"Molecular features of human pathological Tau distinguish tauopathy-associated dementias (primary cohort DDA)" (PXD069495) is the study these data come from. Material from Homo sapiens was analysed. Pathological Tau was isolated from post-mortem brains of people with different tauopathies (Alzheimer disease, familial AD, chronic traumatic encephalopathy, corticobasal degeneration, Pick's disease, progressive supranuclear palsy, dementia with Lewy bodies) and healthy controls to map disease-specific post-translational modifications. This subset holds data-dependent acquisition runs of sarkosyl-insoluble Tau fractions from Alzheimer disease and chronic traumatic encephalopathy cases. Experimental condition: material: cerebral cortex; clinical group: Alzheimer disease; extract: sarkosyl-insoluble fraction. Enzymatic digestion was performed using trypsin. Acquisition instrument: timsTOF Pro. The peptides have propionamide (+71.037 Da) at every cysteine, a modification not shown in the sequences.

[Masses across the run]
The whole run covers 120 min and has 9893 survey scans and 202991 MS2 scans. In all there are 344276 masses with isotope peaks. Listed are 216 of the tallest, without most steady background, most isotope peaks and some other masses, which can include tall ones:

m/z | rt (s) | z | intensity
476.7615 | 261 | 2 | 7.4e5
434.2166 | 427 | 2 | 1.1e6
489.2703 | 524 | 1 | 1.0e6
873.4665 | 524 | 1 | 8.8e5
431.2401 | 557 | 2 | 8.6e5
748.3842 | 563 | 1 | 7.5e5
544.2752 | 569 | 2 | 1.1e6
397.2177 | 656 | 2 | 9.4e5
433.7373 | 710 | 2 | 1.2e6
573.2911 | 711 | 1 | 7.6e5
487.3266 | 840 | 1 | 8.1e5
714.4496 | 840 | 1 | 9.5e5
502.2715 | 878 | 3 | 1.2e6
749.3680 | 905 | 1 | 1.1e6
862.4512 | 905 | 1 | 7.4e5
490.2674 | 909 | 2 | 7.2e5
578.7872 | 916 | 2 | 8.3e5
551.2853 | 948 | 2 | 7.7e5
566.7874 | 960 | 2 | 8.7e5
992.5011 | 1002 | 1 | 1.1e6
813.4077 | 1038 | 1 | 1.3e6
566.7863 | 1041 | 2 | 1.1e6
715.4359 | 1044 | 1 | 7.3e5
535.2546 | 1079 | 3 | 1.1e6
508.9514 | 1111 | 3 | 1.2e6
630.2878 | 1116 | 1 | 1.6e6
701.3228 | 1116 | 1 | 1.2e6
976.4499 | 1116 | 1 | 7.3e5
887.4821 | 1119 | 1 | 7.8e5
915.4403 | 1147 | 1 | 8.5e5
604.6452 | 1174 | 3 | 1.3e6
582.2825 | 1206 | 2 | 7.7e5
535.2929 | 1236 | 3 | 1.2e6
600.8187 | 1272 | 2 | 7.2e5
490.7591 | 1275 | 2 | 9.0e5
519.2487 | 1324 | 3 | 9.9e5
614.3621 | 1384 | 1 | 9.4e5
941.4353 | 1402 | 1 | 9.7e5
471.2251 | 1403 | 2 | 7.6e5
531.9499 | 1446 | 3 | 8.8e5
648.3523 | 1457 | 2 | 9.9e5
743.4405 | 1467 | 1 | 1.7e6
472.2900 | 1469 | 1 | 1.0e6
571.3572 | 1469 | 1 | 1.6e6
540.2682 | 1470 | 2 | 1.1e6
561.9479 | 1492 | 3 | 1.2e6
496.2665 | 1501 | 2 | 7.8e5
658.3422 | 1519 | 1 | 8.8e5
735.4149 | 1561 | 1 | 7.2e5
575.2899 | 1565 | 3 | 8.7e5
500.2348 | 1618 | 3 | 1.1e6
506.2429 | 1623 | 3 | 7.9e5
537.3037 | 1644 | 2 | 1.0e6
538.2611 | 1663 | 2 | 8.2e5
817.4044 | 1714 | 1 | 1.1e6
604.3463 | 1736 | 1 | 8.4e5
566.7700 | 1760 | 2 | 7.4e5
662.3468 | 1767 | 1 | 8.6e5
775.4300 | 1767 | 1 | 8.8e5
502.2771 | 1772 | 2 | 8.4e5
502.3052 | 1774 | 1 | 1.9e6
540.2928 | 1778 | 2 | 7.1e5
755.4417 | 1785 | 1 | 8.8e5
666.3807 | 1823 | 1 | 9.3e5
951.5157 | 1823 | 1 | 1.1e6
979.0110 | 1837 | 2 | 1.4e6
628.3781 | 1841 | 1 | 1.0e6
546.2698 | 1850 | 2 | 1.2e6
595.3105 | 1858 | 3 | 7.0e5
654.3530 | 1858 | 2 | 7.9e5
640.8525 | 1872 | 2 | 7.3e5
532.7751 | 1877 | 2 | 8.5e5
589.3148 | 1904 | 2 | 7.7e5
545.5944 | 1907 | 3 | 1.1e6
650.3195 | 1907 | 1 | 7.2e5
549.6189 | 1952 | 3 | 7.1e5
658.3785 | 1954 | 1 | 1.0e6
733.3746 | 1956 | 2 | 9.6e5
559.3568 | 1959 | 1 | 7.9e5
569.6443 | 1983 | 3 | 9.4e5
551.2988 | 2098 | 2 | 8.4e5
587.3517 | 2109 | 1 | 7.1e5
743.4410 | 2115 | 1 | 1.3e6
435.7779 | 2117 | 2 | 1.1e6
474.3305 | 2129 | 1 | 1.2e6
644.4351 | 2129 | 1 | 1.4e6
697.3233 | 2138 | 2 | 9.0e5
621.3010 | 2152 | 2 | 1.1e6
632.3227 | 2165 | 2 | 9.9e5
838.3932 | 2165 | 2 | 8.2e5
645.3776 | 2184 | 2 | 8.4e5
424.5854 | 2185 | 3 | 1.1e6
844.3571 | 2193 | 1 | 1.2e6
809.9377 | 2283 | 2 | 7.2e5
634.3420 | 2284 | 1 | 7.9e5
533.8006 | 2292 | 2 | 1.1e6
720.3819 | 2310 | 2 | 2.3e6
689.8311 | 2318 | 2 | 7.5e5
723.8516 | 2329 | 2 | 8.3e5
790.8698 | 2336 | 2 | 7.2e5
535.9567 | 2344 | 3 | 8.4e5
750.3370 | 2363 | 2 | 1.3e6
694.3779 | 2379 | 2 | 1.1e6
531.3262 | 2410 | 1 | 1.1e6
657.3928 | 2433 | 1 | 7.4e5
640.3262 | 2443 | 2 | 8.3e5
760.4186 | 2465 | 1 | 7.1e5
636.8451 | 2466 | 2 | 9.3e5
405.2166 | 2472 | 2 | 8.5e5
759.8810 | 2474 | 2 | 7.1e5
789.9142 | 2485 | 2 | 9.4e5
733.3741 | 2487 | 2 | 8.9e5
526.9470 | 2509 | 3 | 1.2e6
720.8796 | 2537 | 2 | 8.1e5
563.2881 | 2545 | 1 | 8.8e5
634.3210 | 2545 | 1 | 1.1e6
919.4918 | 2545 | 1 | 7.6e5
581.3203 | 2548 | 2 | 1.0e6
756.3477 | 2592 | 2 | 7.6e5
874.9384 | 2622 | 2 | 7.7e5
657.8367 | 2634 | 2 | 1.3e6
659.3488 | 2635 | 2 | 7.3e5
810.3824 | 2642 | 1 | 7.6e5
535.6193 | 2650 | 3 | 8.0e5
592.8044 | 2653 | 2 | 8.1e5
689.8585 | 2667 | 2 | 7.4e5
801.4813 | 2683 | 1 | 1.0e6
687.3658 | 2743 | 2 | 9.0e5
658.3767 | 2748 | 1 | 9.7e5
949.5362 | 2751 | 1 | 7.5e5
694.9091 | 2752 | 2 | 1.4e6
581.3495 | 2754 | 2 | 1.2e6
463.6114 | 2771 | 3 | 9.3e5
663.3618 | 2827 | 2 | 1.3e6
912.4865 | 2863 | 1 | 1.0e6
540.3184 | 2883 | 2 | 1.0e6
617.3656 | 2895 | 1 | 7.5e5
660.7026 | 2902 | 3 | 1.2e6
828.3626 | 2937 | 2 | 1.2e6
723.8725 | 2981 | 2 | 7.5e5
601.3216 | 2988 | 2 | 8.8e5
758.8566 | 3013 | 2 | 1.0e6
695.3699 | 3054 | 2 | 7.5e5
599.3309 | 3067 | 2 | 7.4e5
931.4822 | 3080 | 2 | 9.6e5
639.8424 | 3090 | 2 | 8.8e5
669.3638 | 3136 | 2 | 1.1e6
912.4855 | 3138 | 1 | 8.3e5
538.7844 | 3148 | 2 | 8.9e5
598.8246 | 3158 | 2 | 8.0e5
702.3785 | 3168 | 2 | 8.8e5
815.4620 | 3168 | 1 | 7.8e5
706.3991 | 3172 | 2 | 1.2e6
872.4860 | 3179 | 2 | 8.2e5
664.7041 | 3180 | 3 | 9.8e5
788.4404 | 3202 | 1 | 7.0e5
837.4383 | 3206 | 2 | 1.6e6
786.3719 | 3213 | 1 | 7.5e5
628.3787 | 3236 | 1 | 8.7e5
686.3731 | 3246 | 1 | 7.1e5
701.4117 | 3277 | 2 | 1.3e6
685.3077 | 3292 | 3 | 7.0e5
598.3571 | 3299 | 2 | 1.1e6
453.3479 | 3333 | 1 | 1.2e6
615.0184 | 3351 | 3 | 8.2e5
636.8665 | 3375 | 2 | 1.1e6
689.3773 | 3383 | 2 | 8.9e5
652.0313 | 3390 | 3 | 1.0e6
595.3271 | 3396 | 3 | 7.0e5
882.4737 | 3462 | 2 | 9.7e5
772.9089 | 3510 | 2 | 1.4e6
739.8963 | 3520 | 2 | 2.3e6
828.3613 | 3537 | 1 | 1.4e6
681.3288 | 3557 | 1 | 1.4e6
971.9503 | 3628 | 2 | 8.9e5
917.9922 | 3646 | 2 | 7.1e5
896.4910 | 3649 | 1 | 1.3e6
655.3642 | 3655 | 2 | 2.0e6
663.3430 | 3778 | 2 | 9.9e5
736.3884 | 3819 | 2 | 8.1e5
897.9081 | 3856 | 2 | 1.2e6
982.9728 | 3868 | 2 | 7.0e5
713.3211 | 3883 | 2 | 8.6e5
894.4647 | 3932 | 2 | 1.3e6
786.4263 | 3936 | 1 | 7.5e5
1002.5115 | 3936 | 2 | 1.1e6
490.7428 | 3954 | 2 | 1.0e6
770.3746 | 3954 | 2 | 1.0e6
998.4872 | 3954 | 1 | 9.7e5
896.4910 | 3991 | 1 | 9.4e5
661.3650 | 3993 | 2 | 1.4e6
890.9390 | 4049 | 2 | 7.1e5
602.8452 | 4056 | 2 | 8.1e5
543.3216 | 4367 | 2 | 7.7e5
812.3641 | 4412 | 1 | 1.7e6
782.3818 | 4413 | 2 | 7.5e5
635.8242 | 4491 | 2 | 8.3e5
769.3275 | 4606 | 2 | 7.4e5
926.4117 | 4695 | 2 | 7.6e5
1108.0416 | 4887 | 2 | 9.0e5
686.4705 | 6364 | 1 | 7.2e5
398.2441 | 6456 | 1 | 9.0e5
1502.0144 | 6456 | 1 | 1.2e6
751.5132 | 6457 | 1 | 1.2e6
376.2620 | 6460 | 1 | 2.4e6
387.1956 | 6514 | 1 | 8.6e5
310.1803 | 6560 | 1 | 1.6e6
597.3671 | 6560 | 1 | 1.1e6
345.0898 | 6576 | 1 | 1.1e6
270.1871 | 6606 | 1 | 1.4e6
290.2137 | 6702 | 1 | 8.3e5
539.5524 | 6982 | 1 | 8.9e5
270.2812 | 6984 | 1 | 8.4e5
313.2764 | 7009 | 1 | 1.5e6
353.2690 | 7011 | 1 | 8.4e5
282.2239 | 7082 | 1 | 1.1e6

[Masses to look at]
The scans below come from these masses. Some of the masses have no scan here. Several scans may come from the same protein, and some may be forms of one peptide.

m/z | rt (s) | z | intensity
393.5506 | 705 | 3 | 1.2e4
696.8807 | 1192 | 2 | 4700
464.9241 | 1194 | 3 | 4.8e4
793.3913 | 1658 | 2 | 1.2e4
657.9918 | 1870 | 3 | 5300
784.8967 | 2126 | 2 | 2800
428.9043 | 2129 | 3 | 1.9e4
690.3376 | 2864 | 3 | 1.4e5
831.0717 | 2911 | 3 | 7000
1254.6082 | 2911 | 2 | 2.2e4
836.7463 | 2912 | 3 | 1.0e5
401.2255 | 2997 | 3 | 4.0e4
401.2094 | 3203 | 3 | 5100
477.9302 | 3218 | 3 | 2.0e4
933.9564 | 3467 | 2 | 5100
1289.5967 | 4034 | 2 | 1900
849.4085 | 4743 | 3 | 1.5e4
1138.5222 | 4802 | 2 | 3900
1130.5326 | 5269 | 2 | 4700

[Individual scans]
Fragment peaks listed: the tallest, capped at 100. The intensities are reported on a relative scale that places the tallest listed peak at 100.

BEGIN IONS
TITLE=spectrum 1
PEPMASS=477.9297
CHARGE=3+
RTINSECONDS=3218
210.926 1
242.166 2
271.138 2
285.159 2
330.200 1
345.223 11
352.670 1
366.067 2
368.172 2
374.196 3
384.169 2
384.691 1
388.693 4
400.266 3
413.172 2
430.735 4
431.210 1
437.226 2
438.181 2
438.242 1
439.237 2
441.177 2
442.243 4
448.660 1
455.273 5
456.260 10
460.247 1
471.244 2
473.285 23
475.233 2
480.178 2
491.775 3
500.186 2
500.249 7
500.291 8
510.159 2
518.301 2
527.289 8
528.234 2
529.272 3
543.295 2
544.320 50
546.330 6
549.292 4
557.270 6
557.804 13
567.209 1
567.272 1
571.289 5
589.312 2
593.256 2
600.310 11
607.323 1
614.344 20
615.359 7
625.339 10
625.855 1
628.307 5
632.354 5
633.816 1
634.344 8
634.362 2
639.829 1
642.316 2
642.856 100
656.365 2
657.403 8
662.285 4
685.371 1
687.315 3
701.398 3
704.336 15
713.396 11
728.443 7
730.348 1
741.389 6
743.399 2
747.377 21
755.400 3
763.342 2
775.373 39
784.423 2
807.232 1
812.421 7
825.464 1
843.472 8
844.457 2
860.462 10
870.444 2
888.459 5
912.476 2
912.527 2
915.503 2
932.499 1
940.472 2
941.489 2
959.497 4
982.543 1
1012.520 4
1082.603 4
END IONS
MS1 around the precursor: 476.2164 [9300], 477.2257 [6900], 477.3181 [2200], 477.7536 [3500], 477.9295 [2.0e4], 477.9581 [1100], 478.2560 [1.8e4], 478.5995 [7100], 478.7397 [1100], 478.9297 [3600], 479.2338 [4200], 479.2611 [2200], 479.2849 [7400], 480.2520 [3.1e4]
Assignment: FGIDRDAIAQAVR
P(correct): 0.99
Other candidates: none close
Protein: Transketolase (TKT, P29401)
Labelled peaks:
* 345.22 = y3
* 352.67 = b6++
* 442.24 = int. GIDR
* 455.27 = y4-H2O
* 456.26 = y4-NH3
* 471.24 = b9-H2O++
* 473.29 = y4
* 491.78 = y9-NH3++
* 500.25 = int. IDRD
* 500.29 = y9++
* 527.29 = y5-NH3
* 544.32 = y5
* 549.29 = y10-NH3++
* 557.80 = y10++
* 589.31 = b5
* 614.34 = y11++
* 634.34 = y12-NH3++
* 642.86 = y12++
* 657.40 = y6
* 687.32 = b6-NH3
* 704.34 = b6
* 728.44 = y7
* 747.38 = a7
* 775.37 = b7
* 825.46 = y8-H2O
* 843.47 = y8
* 860.46 = a8
* 870.44 = b8-H2O
* 888.46 = b8
* 941.49 = b9-H2O
* 959.50 = b9
* 982.54 = y9-NH3

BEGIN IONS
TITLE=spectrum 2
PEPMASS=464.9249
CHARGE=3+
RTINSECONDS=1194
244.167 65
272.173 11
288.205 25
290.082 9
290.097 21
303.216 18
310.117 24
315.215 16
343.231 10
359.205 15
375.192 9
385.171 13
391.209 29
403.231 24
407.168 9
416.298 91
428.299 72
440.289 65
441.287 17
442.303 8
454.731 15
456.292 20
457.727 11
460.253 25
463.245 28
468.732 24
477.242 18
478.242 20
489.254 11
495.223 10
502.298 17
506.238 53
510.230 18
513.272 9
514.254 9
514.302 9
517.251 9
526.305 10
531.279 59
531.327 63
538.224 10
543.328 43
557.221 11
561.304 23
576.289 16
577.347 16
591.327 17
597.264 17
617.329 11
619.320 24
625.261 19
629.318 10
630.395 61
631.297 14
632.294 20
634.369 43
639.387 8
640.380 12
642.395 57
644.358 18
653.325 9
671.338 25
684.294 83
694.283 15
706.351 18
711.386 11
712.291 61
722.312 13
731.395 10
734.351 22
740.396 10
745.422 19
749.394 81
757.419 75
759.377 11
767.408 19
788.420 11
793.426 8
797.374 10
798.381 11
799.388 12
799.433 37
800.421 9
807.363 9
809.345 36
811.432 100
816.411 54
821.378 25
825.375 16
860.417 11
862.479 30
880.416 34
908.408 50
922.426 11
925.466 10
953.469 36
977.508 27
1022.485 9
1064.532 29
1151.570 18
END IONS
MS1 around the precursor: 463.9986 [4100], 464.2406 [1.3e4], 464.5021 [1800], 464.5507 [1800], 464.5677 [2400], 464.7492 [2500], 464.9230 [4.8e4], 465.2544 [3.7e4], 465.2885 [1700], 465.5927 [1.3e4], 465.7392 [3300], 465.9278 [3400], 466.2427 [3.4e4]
Assignment: KISSDLDGHPVPK
P(correct): 0.99
Other candidates: none close
Protein: Transketolase (TKT, P29401)
Labelled peaks:
* 244.17 = y2
* 290.10 = int. SSD
* 310.12 = int. DGH
* 343.23 = y3
* 391.21 = int. GHPV
* 407.17 = int. DGHP
* 440.29 = y4
* 468.73 = b9-NH3++
* 477.24 = b9++
* 489.25 = y9++
* 513.27 = b5-H2O
* 514.25 = b5-NH3
* 517.25 = b10-NH3++
* 531.28 = b5
* 576.29 = y11++
* 577.35 = y5
* 634.37 = y6
* 644.36 = b6
* 749.39 = y7
* 788.42 = a8
* 799.39 = b8-NH3
* 816.41 = b8
* 862.48 = y8
* 953.47 = b9
* 977.51 = y9
* 1064.53 = y10
* 1151.57 = y11

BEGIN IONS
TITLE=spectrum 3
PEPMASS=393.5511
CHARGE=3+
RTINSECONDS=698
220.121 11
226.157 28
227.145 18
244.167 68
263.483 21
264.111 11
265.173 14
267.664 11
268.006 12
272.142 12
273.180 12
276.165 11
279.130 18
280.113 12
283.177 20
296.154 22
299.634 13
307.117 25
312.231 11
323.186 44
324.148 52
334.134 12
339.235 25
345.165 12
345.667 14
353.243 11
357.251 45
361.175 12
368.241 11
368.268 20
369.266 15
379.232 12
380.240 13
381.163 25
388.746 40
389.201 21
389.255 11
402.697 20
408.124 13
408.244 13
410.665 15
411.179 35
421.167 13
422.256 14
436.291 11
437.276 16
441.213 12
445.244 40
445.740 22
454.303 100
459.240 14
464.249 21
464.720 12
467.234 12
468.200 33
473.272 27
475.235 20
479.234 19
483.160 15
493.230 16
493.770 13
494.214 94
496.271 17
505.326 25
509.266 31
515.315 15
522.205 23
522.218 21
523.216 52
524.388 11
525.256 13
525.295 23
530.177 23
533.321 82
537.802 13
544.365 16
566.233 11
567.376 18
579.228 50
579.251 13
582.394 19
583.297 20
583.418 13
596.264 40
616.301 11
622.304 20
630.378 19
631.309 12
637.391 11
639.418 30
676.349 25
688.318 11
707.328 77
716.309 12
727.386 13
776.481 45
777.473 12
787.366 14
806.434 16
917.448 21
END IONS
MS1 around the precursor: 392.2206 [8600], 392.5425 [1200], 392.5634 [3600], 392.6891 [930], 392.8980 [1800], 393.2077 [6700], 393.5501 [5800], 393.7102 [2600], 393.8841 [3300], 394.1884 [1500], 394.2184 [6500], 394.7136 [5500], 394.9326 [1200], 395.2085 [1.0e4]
Assignment: ESWHGKPLPK
P(correct): 0.99
Other candidates: none close
Protein: Transketolase (TKT, P29401)
Labelled peaks:
* 226.16 = y2-H2O
* 244.17 = y2
* 283.18 = int. GKP
* 323.19 = int. HGK
* 357.25 = y3
* 388.75 = y7++
* 402.70 = b7-H2O++
* 411.18 = int. SWH
* 436.29 = y4-H2O
* 437.28 = y4-NH3
* 454.30 = y4
* 459.24 = b8-H2O++
* 468.20 = int. SWHG
* 473.27 = y8-NH3++
* 509.27 = int. WHGK
* 522.21 = b4-H2O
* 525.30 = y9++
* 579.23 = b5-H2O
* 582.39 = y5
* 639.42 = y6
* 707.33 = b6-H2O
* 776.48 = y7
* 917.45 = b8-H2O

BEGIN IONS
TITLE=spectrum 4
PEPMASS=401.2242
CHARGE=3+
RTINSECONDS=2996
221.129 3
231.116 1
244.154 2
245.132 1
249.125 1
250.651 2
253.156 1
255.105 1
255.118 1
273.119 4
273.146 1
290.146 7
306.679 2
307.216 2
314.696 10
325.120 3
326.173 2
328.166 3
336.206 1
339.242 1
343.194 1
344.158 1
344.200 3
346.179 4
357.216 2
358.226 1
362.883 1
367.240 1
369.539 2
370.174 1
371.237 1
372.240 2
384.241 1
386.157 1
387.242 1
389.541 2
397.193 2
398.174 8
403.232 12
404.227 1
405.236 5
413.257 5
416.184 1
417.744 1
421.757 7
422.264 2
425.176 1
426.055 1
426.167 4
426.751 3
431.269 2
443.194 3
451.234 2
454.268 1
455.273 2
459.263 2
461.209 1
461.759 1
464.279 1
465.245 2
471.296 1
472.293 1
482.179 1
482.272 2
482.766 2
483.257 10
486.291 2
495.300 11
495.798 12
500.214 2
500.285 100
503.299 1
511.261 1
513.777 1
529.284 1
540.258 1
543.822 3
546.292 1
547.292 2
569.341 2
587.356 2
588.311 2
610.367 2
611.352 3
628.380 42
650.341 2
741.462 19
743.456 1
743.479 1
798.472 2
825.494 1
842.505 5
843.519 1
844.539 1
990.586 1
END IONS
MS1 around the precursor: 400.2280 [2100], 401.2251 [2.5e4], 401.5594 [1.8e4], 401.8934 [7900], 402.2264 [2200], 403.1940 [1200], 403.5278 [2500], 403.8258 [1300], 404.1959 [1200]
Assignment: DPFTIKPLDR
P(correct): 0.99
Other candidates: none close
Protein: Transketolase (TKT, P29401)
Labelled peaks:
* 221.13 = int. FT-CO
* 231.12 = int. FT-H2O
* 249.13 = int. FT
* 273.12 = y2-NH3
* 290.15 = y2
* 314.70 = y5++
* 326.17 = int. PLD
* 328.17 = int. PFT-H2O
* 339.24 = int. IKP
* 346.18 = int. PFT
* 362.88 = y9+++
* 371.24 = y6++
* 403.23 = y3
* 421.76 = y7++
* 443.19 = b4-H2O
* 454.27 = int. KPLD
* 459.26 = int. PFTI
* 461.21 = b4
* 482.27 = y4-H2O
* 483.26 = y4-NH3
* 486.29 = y8-H2O++
* 495.30 = y8++
* 495.80 = y8++ iso1
* 500.29 = y4
* 543.82 = y9++
* 587.36 = int. PFTIK
* 610.37 = y5-H2O
* 611.35 = y5-NH3
* 628.38 = y5
* 741.46 = y6
* 825.49 = y7-NH3
* 842.51 = y7

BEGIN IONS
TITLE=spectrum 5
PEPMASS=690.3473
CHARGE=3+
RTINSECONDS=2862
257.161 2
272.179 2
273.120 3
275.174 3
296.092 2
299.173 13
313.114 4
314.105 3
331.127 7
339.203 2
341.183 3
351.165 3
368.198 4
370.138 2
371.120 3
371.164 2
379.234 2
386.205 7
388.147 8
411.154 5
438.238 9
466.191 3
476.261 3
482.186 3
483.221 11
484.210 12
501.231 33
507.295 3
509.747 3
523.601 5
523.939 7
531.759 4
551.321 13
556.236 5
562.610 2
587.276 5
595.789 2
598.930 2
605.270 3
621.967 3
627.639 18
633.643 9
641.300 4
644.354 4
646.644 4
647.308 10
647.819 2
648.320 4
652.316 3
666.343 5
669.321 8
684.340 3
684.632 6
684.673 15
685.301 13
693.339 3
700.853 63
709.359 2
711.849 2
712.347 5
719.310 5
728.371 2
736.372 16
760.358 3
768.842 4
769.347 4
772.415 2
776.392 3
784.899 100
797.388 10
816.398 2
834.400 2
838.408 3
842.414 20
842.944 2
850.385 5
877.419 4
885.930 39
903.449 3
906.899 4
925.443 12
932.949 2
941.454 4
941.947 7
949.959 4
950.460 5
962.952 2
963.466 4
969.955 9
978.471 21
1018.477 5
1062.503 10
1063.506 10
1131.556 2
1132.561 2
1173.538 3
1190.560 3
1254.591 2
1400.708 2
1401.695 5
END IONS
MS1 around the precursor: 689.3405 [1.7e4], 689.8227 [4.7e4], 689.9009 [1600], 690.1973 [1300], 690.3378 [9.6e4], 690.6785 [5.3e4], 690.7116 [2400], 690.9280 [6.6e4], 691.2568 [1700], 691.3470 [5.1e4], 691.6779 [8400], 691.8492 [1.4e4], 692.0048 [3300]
Assignment: LGQSDPAPLQHQMDIYQK
P(correct): 0.99
Other candidates: none close
Protein: Transketolase (TKT, P29401)
Labelled peaks:
* 257.16 = y2-H2O
* 273.12 = int. GQS
* 275.17 = y2
* 299.17 = b3
* 313.11 = int. QSD-H2O
* 331.13 = int. QSD
* 339.20 = int. PLQ
* 368.20 = b4-H2O
* 379.23 = int. PAPL
* 386.21 = b4
* 388.15 = int. GQSD
* 438.24 = y3
* 476.26 = int. PLQH
* 483.22 = b5-H2O
* 484.21 = b5-NH3
* 501.23 = b5
* 507.30 = int. PAPLQ
* 531.76 = y8++
* 551.32 = y4
* 587.28 = y9-NH3++
* 595.79 = y9++
* 633.64 = y16+++
* 644.35 = int. PAPLQH
* 666.34 = y5
* 669.32 = b7
* 684.34 = p-H2O+++
* 684.67 = p-NH3+++
* 693.34 = b13-H2O++
* 700.85 = y11++
* 736.37 = y12++
* 776.39 = y13-NH3++
* 784.90 = y13++
* 797.39 = y6
* 816.40 = b15++
* 842.41 = y14++
* 877.42 = y15-NH3++
* 885.93 = y15++
* 925.44 = y7
* 941.45 = y16-NH3++
* 949.96 = y16++
* 950.46 = y16++ iso1
* 969.96 = y17-NH3++
* 978.47 = y17++
* 1062.50 = y8
* 1063.51 = y8 iso1
* 1173.54 = y9-NH3
* 1190.56 = y9
* 1400.71 = y11

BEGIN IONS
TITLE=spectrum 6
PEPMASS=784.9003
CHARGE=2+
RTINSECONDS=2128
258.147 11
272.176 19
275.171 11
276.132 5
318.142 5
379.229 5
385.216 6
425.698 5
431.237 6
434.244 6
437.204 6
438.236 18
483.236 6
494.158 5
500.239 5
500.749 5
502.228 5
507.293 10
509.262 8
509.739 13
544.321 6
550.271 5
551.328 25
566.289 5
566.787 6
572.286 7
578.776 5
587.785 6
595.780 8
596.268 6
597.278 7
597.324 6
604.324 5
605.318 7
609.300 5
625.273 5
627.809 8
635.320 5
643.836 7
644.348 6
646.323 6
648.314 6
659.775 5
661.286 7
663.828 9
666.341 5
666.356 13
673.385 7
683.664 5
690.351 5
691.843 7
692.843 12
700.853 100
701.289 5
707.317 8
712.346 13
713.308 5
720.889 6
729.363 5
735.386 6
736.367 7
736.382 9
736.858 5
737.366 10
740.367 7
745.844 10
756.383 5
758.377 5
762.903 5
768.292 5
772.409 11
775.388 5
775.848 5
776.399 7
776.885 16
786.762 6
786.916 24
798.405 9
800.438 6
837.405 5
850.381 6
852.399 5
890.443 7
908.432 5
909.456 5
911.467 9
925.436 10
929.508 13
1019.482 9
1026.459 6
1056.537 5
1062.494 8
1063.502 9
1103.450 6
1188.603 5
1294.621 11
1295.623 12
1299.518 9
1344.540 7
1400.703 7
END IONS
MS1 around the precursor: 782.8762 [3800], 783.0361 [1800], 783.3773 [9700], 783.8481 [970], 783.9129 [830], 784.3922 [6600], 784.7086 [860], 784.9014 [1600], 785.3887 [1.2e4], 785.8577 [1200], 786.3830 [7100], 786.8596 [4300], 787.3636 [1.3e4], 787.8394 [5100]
Relative to scan 5, the neutral mass is about 500.23 Da lighter. Shared peaks include scan 5's y4, y5, y7, y8, y9++, y11, y11++ and y12++. Moved by the same mass, divided by the ion's charge: that scan's b15++ to 566.29 (b10++ here).
Assignment: PAPLQHQMDIYQK
P(correct): 0.99
Other candidates: none close
Protein: Transketolase (TKT, P29401)
Labelled peaks:
* 258.15 = y2-NH3
* 275.17 = y2
* 379.23 = b4
* 438.24 = y3
* 507.29 = b5
* 509.74 = b9++
* 551.33 = y4
* 566.29 = b10++
* 566.79 = b10++ iso1
* 595.78 = y9++
* 644.35 = b6
* 666.34 = y5
* 691.84 = y11-H2O++
* 700.85 = y11++
* 736.37 = y12++
* 772.41 = b7
* 776.40 = p-NH3++
* 908.43 = y7-NH3
* 925.44 = y7
* 1062.49 = y8
* 1063.50 = y8 iso1
* 1294.62 = b11
* 1295.62 = b11 iso1
* 1400.70 = y11

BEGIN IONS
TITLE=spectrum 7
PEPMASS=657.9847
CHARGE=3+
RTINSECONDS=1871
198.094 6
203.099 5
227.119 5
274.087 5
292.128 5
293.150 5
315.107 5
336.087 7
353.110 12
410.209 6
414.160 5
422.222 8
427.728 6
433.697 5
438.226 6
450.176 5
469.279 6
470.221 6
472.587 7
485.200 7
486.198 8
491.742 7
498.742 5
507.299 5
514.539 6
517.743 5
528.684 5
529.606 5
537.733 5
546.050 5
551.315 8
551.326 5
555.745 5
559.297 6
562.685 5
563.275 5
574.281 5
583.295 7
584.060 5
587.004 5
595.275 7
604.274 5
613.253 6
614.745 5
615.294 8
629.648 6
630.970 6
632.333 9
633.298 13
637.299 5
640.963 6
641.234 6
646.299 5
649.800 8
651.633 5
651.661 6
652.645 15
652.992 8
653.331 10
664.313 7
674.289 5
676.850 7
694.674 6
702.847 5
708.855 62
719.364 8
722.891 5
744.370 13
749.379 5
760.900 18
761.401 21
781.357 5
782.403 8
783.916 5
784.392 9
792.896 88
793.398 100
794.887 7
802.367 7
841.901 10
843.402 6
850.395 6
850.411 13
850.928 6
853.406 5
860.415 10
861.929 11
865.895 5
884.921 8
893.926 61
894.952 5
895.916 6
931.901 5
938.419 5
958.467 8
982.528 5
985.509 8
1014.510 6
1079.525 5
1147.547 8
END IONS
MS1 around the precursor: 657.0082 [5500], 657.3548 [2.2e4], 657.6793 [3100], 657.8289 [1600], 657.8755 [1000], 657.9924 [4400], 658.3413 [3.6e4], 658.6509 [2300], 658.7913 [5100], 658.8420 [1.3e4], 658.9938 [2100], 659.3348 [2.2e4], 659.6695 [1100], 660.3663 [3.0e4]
Assignment: GQSDPAPLQHQM[Oxidation]DIYQK
P(correct): 0.80
Other candidates: GQSDPAP[Oxidation]LQHQMDIYQK (0.05)
The site of the modification is ambiguous.
Protein: Transketolase (TKT, P29401)
Labelled peaks (top candidate):
* 485.20 = b5
* 551.32 = y4
* 595.28 = y9-NH3++
* 676.85 = y11-CH4SO++
* 708.86 = y11++
* 744.37 = y12++
* 749.38 = y6-CH4SO
* 760.90 = y13-CH4SO++
* 761.40 = y13-CH4SO++ iso1
* 792.90 = y13++
* 793.40 = y13++ iso1
* 841.90 = y14-NH3++
* 850.41 = y14++
* 861.93 = y15-CH4SO++
* 884.92 = y15-H2O++
* 893.93 = y15++

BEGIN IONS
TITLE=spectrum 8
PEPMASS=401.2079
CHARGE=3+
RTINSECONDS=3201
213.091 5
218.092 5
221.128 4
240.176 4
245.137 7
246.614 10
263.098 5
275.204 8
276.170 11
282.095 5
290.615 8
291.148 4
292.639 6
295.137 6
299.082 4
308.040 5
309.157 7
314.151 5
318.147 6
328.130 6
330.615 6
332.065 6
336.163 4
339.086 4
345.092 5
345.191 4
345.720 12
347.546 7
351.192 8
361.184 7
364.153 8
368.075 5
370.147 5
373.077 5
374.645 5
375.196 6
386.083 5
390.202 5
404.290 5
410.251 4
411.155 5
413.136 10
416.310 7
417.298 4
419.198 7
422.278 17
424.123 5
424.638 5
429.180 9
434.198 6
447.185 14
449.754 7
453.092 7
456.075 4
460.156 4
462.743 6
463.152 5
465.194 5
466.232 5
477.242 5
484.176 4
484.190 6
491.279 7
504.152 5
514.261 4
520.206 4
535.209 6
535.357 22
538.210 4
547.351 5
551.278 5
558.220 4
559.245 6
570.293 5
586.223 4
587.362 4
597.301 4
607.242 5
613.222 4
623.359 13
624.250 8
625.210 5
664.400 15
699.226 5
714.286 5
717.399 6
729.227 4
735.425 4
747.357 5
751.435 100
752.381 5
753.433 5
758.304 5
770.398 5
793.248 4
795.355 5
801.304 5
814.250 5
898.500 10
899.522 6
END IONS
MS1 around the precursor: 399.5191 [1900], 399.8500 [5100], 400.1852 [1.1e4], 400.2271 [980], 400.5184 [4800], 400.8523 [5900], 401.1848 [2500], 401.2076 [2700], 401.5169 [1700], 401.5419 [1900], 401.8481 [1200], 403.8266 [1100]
Assignment: N[Deamidated]STFSEIFKK
P(correct): 0.90
Other candidates: none close
Protein: Transketolase (TKT, P29401)
Labelled peaks:
* 275.20 = y2
* 390.20 = int. EIF
* 422.28 = y3
* 449.75 = y7++
* 465.19 = int. TFSE
* 491.28 = y8-H2O++
* 520.21 = b5-H2O
* 535.36 = y4
* 538.21 = b5
* 664.40 = y5
* 751.44 = y6
* 898.50 = y7

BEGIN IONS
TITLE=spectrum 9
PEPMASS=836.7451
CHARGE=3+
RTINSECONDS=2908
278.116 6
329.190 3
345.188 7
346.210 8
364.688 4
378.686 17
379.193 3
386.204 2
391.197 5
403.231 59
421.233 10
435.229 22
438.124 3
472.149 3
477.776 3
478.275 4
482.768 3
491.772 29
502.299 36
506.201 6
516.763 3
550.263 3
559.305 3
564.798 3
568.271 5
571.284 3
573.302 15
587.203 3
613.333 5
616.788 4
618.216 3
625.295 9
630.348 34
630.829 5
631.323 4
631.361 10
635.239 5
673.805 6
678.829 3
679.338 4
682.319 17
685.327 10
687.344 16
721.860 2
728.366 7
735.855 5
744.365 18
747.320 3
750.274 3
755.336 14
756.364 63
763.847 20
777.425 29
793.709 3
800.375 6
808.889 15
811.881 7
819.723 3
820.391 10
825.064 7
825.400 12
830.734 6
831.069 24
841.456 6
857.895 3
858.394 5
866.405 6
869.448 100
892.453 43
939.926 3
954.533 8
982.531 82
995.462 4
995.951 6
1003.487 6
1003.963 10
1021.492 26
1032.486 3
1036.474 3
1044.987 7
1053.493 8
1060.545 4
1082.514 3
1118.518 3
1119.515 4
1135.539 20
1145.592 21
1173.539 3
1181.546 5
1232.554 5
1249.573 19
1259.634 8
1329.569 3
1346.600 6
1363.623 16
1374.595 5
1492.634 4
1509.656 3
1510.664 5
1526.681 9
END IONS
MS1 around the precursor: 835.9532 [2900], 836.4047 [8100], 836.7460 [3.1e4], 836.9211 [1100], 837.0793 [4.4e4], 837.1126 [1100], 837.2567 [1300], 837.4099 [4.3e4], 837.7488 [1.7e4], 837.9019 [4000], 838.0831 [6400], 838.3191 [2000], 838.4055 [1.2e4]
Assignment: TSRPENAIIYNNNEDFQVGQAK
P(correct): 0.99
Other candidates: none close
Protein: Transketolase (TKT, P29401)
Labelled peaks:
* 278.12 = int. YN
* 345.19 = b3
* 346.21 = y3
* 378.69 = b7++
* 386.20 = y4-NH3
* 391.20 = int. IYN
* 403.23 = y4
* 435.23 = b8++
* 482.77 = b9-H2O++
* 491.77 = b9++
* 502.30 = y5
* 506.20 = int. YNNN
* 568.27 = y10++
* 571.28 = b5
* 573.30 = b10++
* 613.33 = y6-NH3
* 616.79 = y11-NH3++
* 625.30 = y11++
* 673.81 = y12-NH3++
* 678.83 = b12-NH3++
* 682.32 = y12++
* 685.33 = b6
* 687.34 = b12++
* 728.37 = a7
* 735.86 = b13-NH3++
* 744.37 = b13++
* 755.34 = y13-NH3++
* 756.36 = b7
* 763.85 = y13++
* 777.43 = y7
* 800.38 = b14-NH3++
* 808.89 = b14++
* 811.88 = y14-NH3++
* 820.39 = y14++
* 830.73 = p-H2O+++
* 831.07 = p-NH3+++
* 841.46 = a8
* 857.90 = b15-NH3++
* 858.39 = b15-NH3++ iso1
* 866.41 = b15++
* 869.45 = b8
* 892.45 = y8
* 939.93 = b16++
* 954.53 = a9
* 982.53 = b9
* 995.46 = b17-NH3++
* 1003.49 = y9-H2O
* 1003.96 = b17++
* 1021.49 = y9
* 1044.99 = b18-NH3++
* 1053.49 = b18++
* 1082.51 = y19++
* 1118.52 = y10-NH3
* 1119.52 = y10-NH3 iso1
* 1135.54 = y10
* 1145.59 = b10
* 1181.55 = b21++
* 1232.55 = y11-NH3
* 1249.57 = y11
* 1259.63 = b11
* 1346.60 = y12-NH3
* 1363.62 = y12
* 1509.66 = y13-NH3
* 1510.66 = y13-NH3 iso1
* 1526.68 = y13

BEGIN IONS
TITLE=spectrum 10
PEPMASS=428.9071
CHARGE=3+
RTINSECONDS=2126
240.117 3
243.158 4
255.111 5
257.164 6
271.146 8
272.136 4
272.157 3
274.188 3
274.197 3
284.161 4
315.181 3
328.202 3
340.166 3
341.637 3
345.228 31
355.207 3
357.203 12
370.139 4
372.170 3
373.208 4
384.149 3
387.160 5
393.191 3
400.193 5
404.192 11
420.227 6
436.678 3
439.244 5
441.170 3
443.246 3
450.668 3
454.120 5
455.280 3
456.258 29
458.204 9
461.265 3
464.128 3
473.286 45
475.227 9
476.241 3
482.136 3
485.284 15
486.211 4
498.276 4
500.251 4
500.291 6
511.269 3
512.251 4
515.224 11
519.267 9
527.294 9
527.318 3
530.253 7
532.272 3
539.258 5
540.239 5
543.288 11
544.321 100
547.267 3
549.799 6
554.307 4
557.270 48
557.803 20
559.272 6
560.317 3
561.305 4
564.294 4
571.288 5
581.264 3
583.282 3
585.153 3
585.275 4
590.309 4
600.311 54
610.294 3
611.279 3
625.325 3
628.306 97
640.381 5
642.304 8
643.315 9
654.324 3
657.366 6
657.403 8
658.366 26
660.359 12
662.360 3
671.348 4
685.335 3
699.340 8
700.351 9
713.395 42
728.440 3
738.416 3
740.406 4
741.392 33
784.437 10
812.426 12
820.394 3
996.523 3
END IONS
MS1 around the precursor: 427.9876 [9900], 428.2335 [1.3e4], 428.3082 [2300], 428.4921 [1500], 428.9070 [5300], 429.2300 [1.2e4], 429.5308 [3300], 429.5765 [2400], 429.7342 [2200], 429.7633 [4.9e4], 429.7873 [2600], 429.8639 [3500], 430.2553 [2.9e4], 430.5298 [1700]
Against scan 1, the neutral mass is about 147.07 Da lighter. Shared peaks include that scan's y3, y4, y5, y6, y7, y9++ and y10++. Shifted by that mass: that scan's b6 to 557.27 (b5 here), b7 to 628.31 (b6 here), b8 to 741.39 (b7 here), b9 to 812.43 (b8 here).
Assignment: GIDRDAIAQAVR
P(correct): 0.99
Other candidates: none close
Protein: Transketolase (TKT, P29401)
Labelled peaks:
* 257.16 = y2-NH3
* 272.14 = int. DR
* 274.19 = y2
* 328.20 = y3-NH3
* 345.23 = y3
* 387.16 = int. DRD
* 456.26 = y4-NH3
* 473.29 = y4
* 500.29 = y9++
* 527.29 = y5-NH3
* 539.26 = b5-H2O
* 540.24 = b5-NH3
* 544.32 = y5
* 557.27 = b5
* 557.80 = y10++
* 600.31 = a6
* 610.29 = b6-H2O
* 611.28 = b6-NH3
* 628.31 = b6
* 640.38 = y6-NH3
* 657.40 = y6
* 713.40 = a7
* 728.44 = y7
* 741.39 = b7
* 784.44 = a8
* 812.43 = b8

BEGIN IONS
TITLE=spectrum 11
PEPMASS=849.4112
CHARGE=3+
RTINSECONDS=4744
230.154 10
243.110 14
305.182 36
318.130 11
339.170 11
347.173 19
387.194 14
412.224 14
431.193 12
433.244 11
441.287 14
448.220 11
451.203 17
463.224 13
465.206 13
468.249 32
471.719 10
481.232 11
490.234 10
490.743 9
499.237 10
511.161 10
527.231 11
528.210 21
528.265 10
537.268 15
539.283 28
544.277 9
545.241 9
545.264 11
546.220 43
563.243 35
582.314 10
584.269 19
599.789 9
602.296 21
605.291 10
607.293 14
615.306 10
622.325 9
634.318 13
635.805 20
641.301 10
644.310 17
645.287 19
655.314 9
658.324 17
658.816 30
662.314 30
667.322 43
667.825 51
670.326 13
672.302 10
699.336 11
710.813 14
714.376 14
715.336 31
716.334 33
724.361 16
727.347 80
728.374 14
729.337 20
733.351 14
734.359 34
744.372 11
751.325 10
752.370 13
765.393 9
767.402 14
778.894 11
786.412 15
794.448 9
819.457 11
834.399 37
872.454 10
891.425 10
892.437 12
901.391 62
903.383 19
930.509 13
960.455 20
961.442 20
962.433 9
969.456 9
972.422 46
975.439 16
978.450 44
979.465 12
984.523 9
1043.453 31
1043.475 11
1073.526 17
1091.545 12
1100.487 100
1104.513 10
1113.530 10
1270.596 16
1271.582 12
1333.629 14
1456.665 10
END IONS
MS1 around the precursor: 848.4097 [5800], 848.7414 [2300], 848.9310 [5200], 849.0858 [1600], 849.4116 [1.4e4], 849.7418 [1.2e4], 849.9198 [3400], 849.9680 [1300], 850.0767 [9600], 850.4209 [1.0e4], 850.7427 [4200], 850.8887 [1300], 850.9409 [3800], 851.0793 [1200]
Assignment: QAFTDVATGSLGQGLGAACGMAYTGK
P(correct): 0.99
Other candidates: none close
Protein: Transketolase (TKT, P29401)
Labelled peaks:
* 243.11 = int. GQG
* 305.18 = y3
* 347.17 = b3
* 431.19 = b4-NH3
* 448.22 = b4
* 451.20 = y8++
* 468.25 = y4
* 539.28 = y5
* 545.24 = b5-H2O
* 546.22 = b5-NH3
* 563.24 = b5
* 607.29 = y12++
* 634.32 = a6
* 635.81 = y13++
* 644.31 = b6-H2O
* 645.29 = b6-NH3
* 662.31 = b6
* 670.33 = y6
* 715.34 = b7-H2O
* 716.33 = b7-NH3
* 727.35 = y7
* 733.35 = b7
* 834.40 = b8
* 891.43 = b9
* 901.39 = y8
* 960.46 = b10-H2O
* 961.44 = b10-NH3
* 972.42 = y9
* 978.45 = b10
* 1043.48 = y10
* 1073.53 = b11-H2O
* 1091.55 = b11
* 1100.49 = y11
* 1270.60 = y13
* 1333.63 = b14

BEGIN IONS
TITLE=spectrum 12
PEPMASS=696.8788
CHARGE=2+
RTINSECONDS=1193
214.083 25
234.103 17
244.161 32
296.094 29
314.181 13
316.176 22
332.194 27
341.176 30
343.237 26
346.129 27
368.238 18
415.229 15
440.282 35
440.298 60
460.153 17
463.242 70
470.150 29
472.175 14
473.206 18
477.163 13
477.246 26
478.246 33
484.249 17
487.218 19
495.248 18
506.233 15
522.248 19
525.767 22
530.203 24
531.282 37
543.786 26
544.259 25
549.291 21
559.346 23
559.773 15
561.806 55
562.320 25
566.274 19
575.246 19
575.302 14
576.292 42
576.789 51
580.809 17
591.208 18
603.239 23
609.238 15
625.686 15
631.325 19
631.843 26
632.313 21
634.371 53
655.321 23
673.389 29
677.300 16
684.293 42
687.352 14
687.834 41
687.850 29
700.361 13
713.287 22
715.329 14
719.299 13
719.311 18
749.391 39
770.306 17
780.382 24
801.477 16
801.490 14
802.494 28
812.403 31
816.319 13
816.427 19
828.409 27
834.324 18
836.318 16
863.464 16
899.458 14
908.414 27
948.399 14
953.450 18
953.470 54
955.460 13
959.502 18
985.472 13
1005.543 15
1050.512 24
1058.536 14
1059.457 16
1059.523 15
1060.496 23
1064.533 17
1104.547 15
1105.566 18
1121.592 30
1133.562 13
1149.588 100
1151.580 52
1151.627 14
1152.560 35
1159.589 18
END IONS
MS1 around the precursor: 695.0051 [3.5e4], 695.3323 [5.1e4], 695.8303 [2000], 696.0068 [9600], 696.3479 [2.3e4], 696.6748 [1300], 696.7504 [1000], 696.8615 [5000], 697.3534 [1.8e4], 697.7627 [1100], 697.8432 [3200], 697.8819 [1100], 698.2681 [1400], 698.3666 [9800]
Same neutral mass as scan 2, in a different charge state and at about the same time. The peaks in common include scan 2's y2, y3, y4, y6, y7, y10, y11 and y11++.
Assignment: KISSDLDGHPVPK
P(correct): 0.98
Other candidates: none close
Protein: Transketolase (TKT, P29401)
Labelled peaks:
* 244.16 = y2
* 343.24 = y3
* 440.28 = y4
* 477.25 = b9++
* 525.77 = b10++
* 531.28 = b5
* 575.30 = b11++
* 576.29 = y11++
* 576.79 = y11++ iso1
* 634.37 = y6
* 749.39 = y7
* 816.43 = b8
* 953.47 = b9
* 959.50 = y9-H2O
* 1050.51 = b10
* 1064.53 = y10
* 1133.56 = y11-H2O
* 1149.59 = b11
* 1151.58 = y11

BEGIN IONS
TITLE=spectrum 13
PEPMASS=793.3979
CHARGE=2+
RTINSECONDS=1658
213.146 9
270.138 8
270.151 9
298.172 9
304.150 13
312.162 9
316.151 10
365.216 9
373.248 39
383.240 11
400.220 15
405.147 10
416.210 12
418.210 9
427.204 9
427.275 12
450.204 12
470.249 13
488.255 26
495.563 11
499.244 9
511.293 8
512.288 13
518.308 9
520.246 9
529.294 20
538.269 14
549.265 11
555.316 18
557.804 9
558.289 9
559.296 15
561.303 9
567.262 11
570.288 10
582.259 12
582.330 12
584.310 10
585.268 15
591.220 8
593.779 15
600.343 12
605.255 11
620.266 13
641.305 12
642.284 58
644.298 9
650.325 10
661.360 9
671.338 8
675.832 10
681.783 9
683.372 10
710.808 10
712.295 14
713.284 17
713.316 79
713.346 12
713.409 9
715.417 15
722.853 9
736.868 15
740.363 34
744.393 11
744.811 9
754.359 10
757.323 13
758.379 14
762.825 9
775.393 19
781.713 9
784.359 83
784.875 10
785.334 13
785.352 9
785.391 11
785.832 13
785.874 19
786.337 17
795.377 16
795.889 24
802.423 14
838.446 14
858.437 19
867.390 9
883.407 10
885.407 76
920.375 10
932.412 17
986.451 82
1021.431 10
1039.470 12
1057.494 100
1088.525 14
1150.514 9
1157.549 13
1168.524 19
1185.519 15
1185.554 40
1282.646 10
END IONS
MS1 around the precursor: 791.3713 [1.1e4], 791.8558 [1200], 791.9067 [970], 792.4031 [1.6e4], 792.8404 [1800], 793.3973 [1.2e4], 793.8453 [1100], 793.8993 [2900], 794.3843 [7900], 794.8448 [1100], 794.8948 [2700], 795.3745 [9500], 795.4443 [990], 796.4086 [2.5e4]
Assignment: ISSIQATTAAGSGHPTS
P(correct): 0.99
Other candidates: none close
Protein: Transketolase (TKT, P29401)
Labelled peaks:
* 304.15 = y3
* 400.22 = int. SIQA
* 511.29 = b5-H2O
* 520.25 = y12-H2O++
* 529.29 = b5
* 567.26 = y6-H2O
* 582.33 = b6-H2O
* 585.27 = y6
* 600.34 = b6
* 641.31 = y14-NH3++
* 642.28 = y7
* 683.37 = b7-H2O
* 713.32 = y8
* 784.36 = y9
* 784.88 = p-NH3++
* 785.39 = b8-NH3
* 802.42 = b8
* 867.39 = y10-H2O
* 885.41 = y10
* 986.45 = y11
* 1039.47 = y12-H2O
* 1057.49 = y12
* 1168.52 = y13-NH3
* 1185.55 = y13
* 1282.65 = b14

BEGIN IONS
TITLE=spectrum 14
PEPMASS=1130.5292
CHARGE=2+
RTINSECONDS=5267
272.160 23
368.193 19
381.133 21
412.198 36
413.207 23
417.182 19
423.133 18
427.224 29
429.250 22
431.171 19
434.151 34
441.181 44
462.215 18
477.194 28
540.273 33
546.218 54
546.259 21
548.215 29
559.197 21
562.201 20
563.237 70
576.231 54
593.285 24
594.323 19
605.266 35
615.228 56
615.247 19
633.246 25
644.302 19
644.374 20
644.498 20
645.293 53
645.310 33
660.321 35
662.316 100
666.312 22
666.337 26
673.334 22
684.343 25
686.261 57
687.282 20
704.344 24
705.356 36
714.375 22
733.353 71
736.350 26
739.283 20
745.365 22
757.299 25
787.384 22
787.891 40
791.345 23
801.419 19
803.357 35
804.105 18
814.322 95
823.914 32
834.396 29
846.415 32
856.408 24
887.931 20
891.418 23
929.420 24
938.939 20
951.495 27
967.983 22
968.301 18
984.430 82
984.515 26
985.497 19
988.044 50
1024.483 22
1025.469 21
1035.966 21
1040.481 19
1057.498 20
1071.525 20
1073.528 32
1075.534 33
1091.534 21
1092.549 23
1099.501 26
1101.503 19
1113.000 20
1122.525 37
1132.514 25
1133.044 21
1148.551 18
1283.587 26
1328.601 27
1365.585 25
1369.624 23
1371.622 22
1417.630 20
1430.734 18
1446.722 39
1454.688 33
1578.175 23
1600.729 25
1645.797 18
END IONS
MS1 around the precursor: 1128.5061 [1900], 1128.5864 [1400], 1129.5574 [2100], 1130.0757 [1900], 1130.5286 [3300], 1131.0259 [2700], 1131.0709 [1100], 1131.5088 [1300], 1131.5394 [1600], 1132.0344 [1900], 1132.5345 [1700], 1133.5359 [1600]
Relative to scan 11, this peptide measures about 286.17 Da lighter. Recurring here: that scan's b5, b6, b7, b8, b9 and b11. Moved by the same mass: that scan's y7 to 441.18 (y4 here), y8 to 615.23 (y5 here), y9 to 686.26 (y6 here), y10 to 757.30 (y7 here), y11 to 814.32 (y8 here).
Assignment: QAFTDVATGSLGQGLGAACGMAY
P(correct): 0.99
Other candidates: none close
Protein: Transketolase (TKT, P29401)
Labelled peaks:
* 272.16 = int. VAT
* 434.15 = int. ACGM
* 441.18 = y4
* 546.22 = b5-NH3
* 563.24 = b5
* 615.23 = y5
* 644.30 = b6-H2O
* 645.29 = b6-NH3
* 662.32 = b6
* 686.26 = y6
* 705.36 = a7
* 733.35 = b7
* 757.30 = y7
* 814.32 = y8
* 834.40 = b8
* 891.42 = b9
* 984.43 = y10
* 1073.53 = b11-H2O
* 1091.53 = b11
* 1148.55 = b12
* 1369.62 = y14
* 1446.72 = b15
* 1645.80 = b18

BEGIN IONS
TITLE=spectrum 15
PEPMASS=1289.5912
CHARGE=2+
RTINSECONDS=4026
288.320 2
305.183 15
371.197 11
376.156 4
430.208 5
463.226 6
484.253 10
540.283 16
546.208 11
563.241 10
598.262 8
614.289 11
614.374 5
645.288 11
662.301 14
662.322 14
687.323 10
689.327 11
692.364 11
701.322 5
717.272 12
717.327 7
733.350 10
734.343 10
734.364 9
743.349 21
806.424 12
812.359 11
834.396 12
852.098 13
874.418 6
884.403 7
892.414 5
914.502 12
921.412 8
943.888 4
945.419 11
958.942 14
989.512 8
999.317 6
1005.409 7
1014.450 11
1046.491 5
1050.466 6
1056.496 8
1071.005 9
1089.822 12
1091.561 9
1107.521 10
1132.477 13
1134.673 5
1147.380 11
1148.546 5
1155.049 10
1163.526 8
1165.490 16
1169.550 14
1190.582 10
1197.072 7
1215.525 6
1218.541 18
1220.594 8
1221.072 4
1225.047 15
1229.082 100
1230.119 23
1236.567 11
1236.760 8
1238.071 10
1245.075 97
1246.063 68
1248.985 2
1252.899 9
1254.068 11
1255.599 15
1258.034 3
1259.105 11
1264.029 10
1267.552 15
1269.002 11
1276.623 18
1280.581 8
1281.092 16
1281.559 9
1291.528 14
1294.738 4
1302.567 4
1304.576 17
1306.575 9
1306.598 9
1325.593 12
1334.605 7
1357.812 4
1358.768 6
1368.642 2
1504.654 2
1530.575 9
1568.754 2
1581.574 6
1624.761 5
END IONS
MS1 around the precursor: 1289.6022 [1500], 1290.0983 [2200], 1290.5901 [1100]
Assignment: no peptide assigned

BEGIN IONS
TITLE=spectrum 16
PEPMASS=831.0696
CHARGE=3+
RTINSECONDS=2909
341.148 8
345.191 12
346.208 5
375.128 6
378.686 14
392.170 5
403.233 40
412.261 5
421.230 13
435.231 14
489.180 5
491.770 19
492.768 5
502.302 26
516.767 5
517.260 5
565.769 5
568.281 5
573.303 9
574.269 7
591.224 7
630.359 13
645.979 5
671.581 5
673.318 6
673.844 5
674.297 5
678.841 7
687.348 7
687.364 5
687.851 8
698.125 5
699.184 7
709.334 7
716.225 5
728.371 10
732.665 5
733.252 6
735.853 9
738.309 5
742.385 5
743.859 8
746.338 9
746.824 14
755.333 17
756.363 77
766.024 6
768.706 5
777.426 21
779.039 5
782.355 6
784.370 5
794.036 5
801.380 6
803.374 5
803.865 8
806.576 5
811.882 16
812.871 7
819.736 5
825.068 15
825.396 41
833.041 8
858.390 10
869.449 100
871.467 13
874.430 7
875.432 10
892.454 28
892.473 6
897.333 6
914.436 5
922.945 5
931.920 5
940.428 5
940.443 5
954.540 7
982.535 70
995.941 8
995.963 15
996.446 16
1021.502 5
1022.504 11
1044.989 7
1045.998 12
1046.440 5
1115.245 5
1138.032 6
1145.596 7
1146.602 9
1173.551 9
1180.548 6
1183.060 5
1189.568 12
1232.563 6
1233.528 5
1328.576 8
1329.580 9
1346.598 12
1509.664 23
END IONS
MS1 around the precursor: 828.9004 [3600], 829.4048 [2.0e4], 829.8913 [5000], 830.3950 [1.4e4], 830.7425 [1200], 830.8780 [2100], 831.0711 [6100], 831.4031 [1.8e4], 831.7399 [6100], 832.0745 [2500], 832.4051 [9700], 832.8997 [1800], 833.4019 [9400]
Assignment: TSRPENAIIYNNN[Ammonia-loss]EDFQVGQAK
P(correct): 0.45
Other candidates: TSRPENAIIYNN[Ammonia-loss]NEDFQVGQAK (0.15); TSRPENAIIYN[Ammonia-loss]NNEDFQVGQAK (0.10)
The site of the modification is ambiguous.
Protein: Transketolase (TKT, P29401), if the peptide is right
Labelled peaks (top candidate):
* 341.15 = int. PEN
* 345.19 = b3
* 346.21 = y3
* 378.69 = b7++
* 403.23 = y4
* 435.23 = b8++
* 491.77 = b9++
* 502.30 = y5
* 573.30 = b10++
* 630.36 = y6
* 678.84 = b12-NH3++
* 687.35 = b12++
* 687.85 = b12++ iso1
* 728.37 = a7
* 735.85 = b13++
* 746.34 = y13-H2O++
* 746.82 = y13-NH3++
* 755.33 = y13++
* 756.36 = b7
* 777.43 = y7
* 803.37 = y14-NH3++
* 811.88 = y14++
* 825.07 = p-H2O+++
* 825.40 = p-NH3+++
* 869.45 = b8
* 875.43 = y8-NH3
* 892.45 = y8
* 954.54 = a9
* 982.54 = b9
* 1021.50 = y9
* 1044.99 = b18++
* 1145.60 = b10
* 1146.60 = b10 iso1
* 1232.56 = y11
* 1328.58 = y12-H2O
* 1329.58 = y12-NH3
* 1346.60 = y12
* 1509.66 = y13

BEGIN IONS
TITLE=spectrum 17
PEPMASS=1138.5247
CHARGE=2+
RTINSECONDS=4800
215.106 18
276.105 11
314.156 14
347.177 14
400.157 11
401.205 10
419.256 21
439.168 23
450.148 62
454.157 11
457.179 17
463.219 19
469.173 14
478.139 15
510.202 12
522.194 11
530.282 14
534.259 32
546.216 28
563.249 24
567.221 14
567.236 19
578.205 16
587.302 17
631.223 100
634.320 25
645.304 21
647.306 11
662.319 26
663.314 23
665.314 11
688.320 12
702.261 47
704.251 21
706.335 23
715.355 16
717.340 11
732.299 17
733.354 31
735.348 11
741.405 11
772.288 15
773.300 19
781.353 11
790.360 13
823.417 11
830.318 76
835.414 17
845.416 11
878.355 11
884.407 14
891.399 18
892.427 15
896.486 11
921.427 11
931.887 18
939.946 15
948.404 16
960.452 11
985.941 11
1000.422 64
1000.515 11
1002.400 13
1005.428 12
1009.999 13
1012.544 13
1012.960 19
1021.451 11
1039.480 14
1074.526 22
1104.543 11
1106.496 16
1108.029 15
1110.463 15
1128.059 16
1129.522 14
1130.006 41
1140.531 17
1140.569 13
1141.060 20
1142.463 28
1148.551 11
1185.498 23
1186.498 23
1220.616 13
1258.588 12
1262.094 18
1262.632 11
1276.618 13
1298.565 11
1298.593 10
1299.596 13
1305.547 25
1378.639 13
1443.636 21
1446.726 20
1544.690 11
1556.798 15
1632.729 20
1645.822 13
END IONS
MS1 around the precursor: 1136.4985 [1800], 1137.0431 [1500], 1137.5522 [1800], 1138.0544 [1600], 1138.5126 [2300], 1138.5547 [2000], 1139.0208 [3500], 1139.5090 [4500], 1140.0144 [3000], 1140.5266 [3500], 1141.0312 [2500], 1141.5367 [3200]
Compared with scan 14, the neutral mass is about 15.99 Da heavier. Shared peaks include that scan's b5, b6, b7, b12, b15 and b18. Moved by the same mass: scan 14's y4 to 457.18, y5 to 631.22, y6 to 702.26, y7 to 773.30, y8 to 830.32.
Assignment: QAFTDVATGSLGQGLGAACGM[Oxidation]AY
P(correct): 0.95
Other candidates: none close
Protein: Transketolase (TKT, P29401)
Labelled peaks:
* 347.18 = b3
* 400.16 = y3
* 439.17 = y4-H2O
* 450.15 = int. ACGM[Oxidation]
* 457.18 = y4
* 463.22 = int. FTDV
* 546.22 = b5-NH3
* 563.25 = b5
* 567.22 = y5-CH4SO
* 631.22 = y5
* 634.32 = a6
* 662.32 = b6
* 702.26 = y6
* 733.35 = b7
* 773.30 = y7
* 830.32 = y8
* 960.45 = b10-H2O
* 1000.42 = y10
* 1074.53 = b11-NH3
* 1129.52 = p-H2O++
* 1130.01 = p-NH3++
* 1148.55 = b12
* 1185.50 = y12
* 1186.50 = y12 iso1
* 1276.62 = b13
* 1298.59 = y13
* 1299.60 = y13 iso1
* 1378.64 = y15-CH4SO
* 1446.73 = b15
* 1645.82 = b18

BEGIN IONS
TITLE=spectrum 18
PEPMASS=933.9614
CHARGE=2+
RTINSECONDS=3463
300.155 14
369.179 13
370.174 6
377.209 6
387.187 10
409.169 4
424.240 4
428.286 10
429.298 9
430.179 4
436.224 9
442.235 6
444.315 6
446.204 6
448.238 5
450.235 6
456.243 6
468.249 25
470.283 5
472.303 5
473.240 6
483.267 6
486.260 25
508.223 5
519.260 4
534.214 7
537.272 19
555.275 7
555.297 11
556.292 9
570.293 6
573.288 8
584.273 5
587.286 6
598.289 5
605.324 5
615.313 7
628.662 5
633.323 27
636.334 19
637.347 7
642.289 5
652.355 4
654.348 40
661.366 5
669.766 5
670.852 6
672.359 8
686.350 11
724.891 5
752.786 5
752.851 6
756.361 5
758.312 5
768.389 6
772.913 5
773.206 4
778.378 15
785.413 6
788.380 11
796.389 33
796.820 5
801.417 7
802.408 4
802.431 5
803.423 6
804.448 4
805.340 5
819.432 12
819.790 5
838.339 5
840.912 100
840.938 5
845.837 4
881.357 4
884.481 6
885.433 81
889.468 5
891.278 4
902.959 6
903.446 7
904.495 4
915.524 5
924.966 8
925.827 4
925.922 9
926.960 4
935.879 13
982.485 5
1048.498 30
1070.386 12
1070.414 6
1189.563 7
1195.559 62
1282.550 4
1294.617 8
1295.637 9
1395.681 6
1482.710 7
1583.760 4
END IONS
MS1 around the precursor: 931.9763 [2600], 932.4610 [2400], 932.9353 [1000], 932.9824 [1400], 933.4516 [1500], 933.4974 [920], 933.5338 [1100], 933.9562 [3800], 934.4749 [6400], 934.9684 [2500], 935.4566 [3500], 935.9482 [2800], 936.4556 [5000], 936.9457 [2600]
Assignment: SVPTSTVFYPS[Dehydrated]DGVATEK
P(correct): 0.40
Other candidates: SVPTSTVFYPSD[Dehydrated]GVATEK (0.40)
The site of the modification is ambiguous.
Protein: Transketolase (TKT, P29401)
Labelled peaks (top candidate):
* 377.21 = y3
* 387.19 = int. PTST
* 448.24 = y4
* 486.26 = int. PTSTV
* 555.28 = b6-H2O
* 573.29 = b6
* 598.29 = y11++
* 633.32 = int. PTSTVF
* 654.35 = b7-H2O
* 672.36 = b7
* 788.38 = y8
* 801.42 = b8-H2O
* 819.43 = b8
* 840.91 = y16++
* 885.43 = y9
* 924.97 = p-H2O++
* 982.49 = b9
* 1048.50 = y10
* 1195.56 = y11
* 1294.62 = y12
* 1395.68 = y13
* 1482.71 = y14
* 1583.76 = y15

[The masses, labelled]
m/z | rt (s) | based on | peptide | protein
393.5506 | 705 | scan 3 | ESWHGKPLPK | TKT
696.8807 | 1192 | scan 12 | KISSDLDGHPVPK | TKT
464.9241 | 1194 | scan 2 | KISSDLDGHPVPK | TKT
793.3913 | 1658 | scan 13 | ISSIQATTAAGSGHPTS | TKT
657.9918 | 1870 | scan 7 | GQSDPAPLQHQM[Oxidation]DIYQK (site uncertain) | TKT
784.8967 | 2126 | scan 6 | PAPLQHQMDIYQK | TKT
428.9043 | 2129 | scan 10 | GIDRDAIAQAVR | TKT
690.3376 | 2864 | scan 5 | LGQSDPAPLQHQMDIYQK | TKT
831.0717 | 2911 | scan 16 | TSRPENAIIYNNN[Ammonia-loss]EDFQVGQAK (only a guess) | TKT, if the peptide is right
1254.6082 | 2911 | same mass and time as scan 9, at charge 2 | TSRPENAIIYNNNEDFQVGQAK | TKT
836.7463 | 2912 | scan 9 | TSRPENAIIYNNNEDFQVGQAK | TKT
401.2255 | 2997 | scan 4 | DPFTIKPLDR | TKT
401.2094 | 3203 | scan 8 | N[Deamidated]STFSEIFKK | TKT
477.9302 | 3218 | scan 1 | FGIDRDAIAQAVR | TKT
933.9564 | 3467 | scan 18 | SVPTSTVFYPS[Dehydrated]DGVATEK (site uncertain) | TKT
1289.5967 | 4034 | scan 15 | unassigned | -
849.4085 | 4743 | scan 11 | QAFTDVATGSLGQGLGAACGMAYTGK | TKT
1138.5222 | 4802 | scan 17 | QAFTDVATGSLGQGLGAACGM[Oxidation]AY | TKT
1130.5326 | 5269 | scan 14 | QAFTDVATGSLGQGLGAACGMAY | TKT

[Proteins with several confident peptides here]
- Scans 1, 2, 3, 4, 5, 6, 7, 8, 9, 10, 11, 12, 13, 14, 17 and 18: 14 peptides of Transketolase (TKT, P29401). These scans cover residues 24-40, 102-140, 187-204, 255-264, 344-353, 439-456, 472-493, 533-542 and 605-617 of its 623 residues. Scan 16 may belong here too.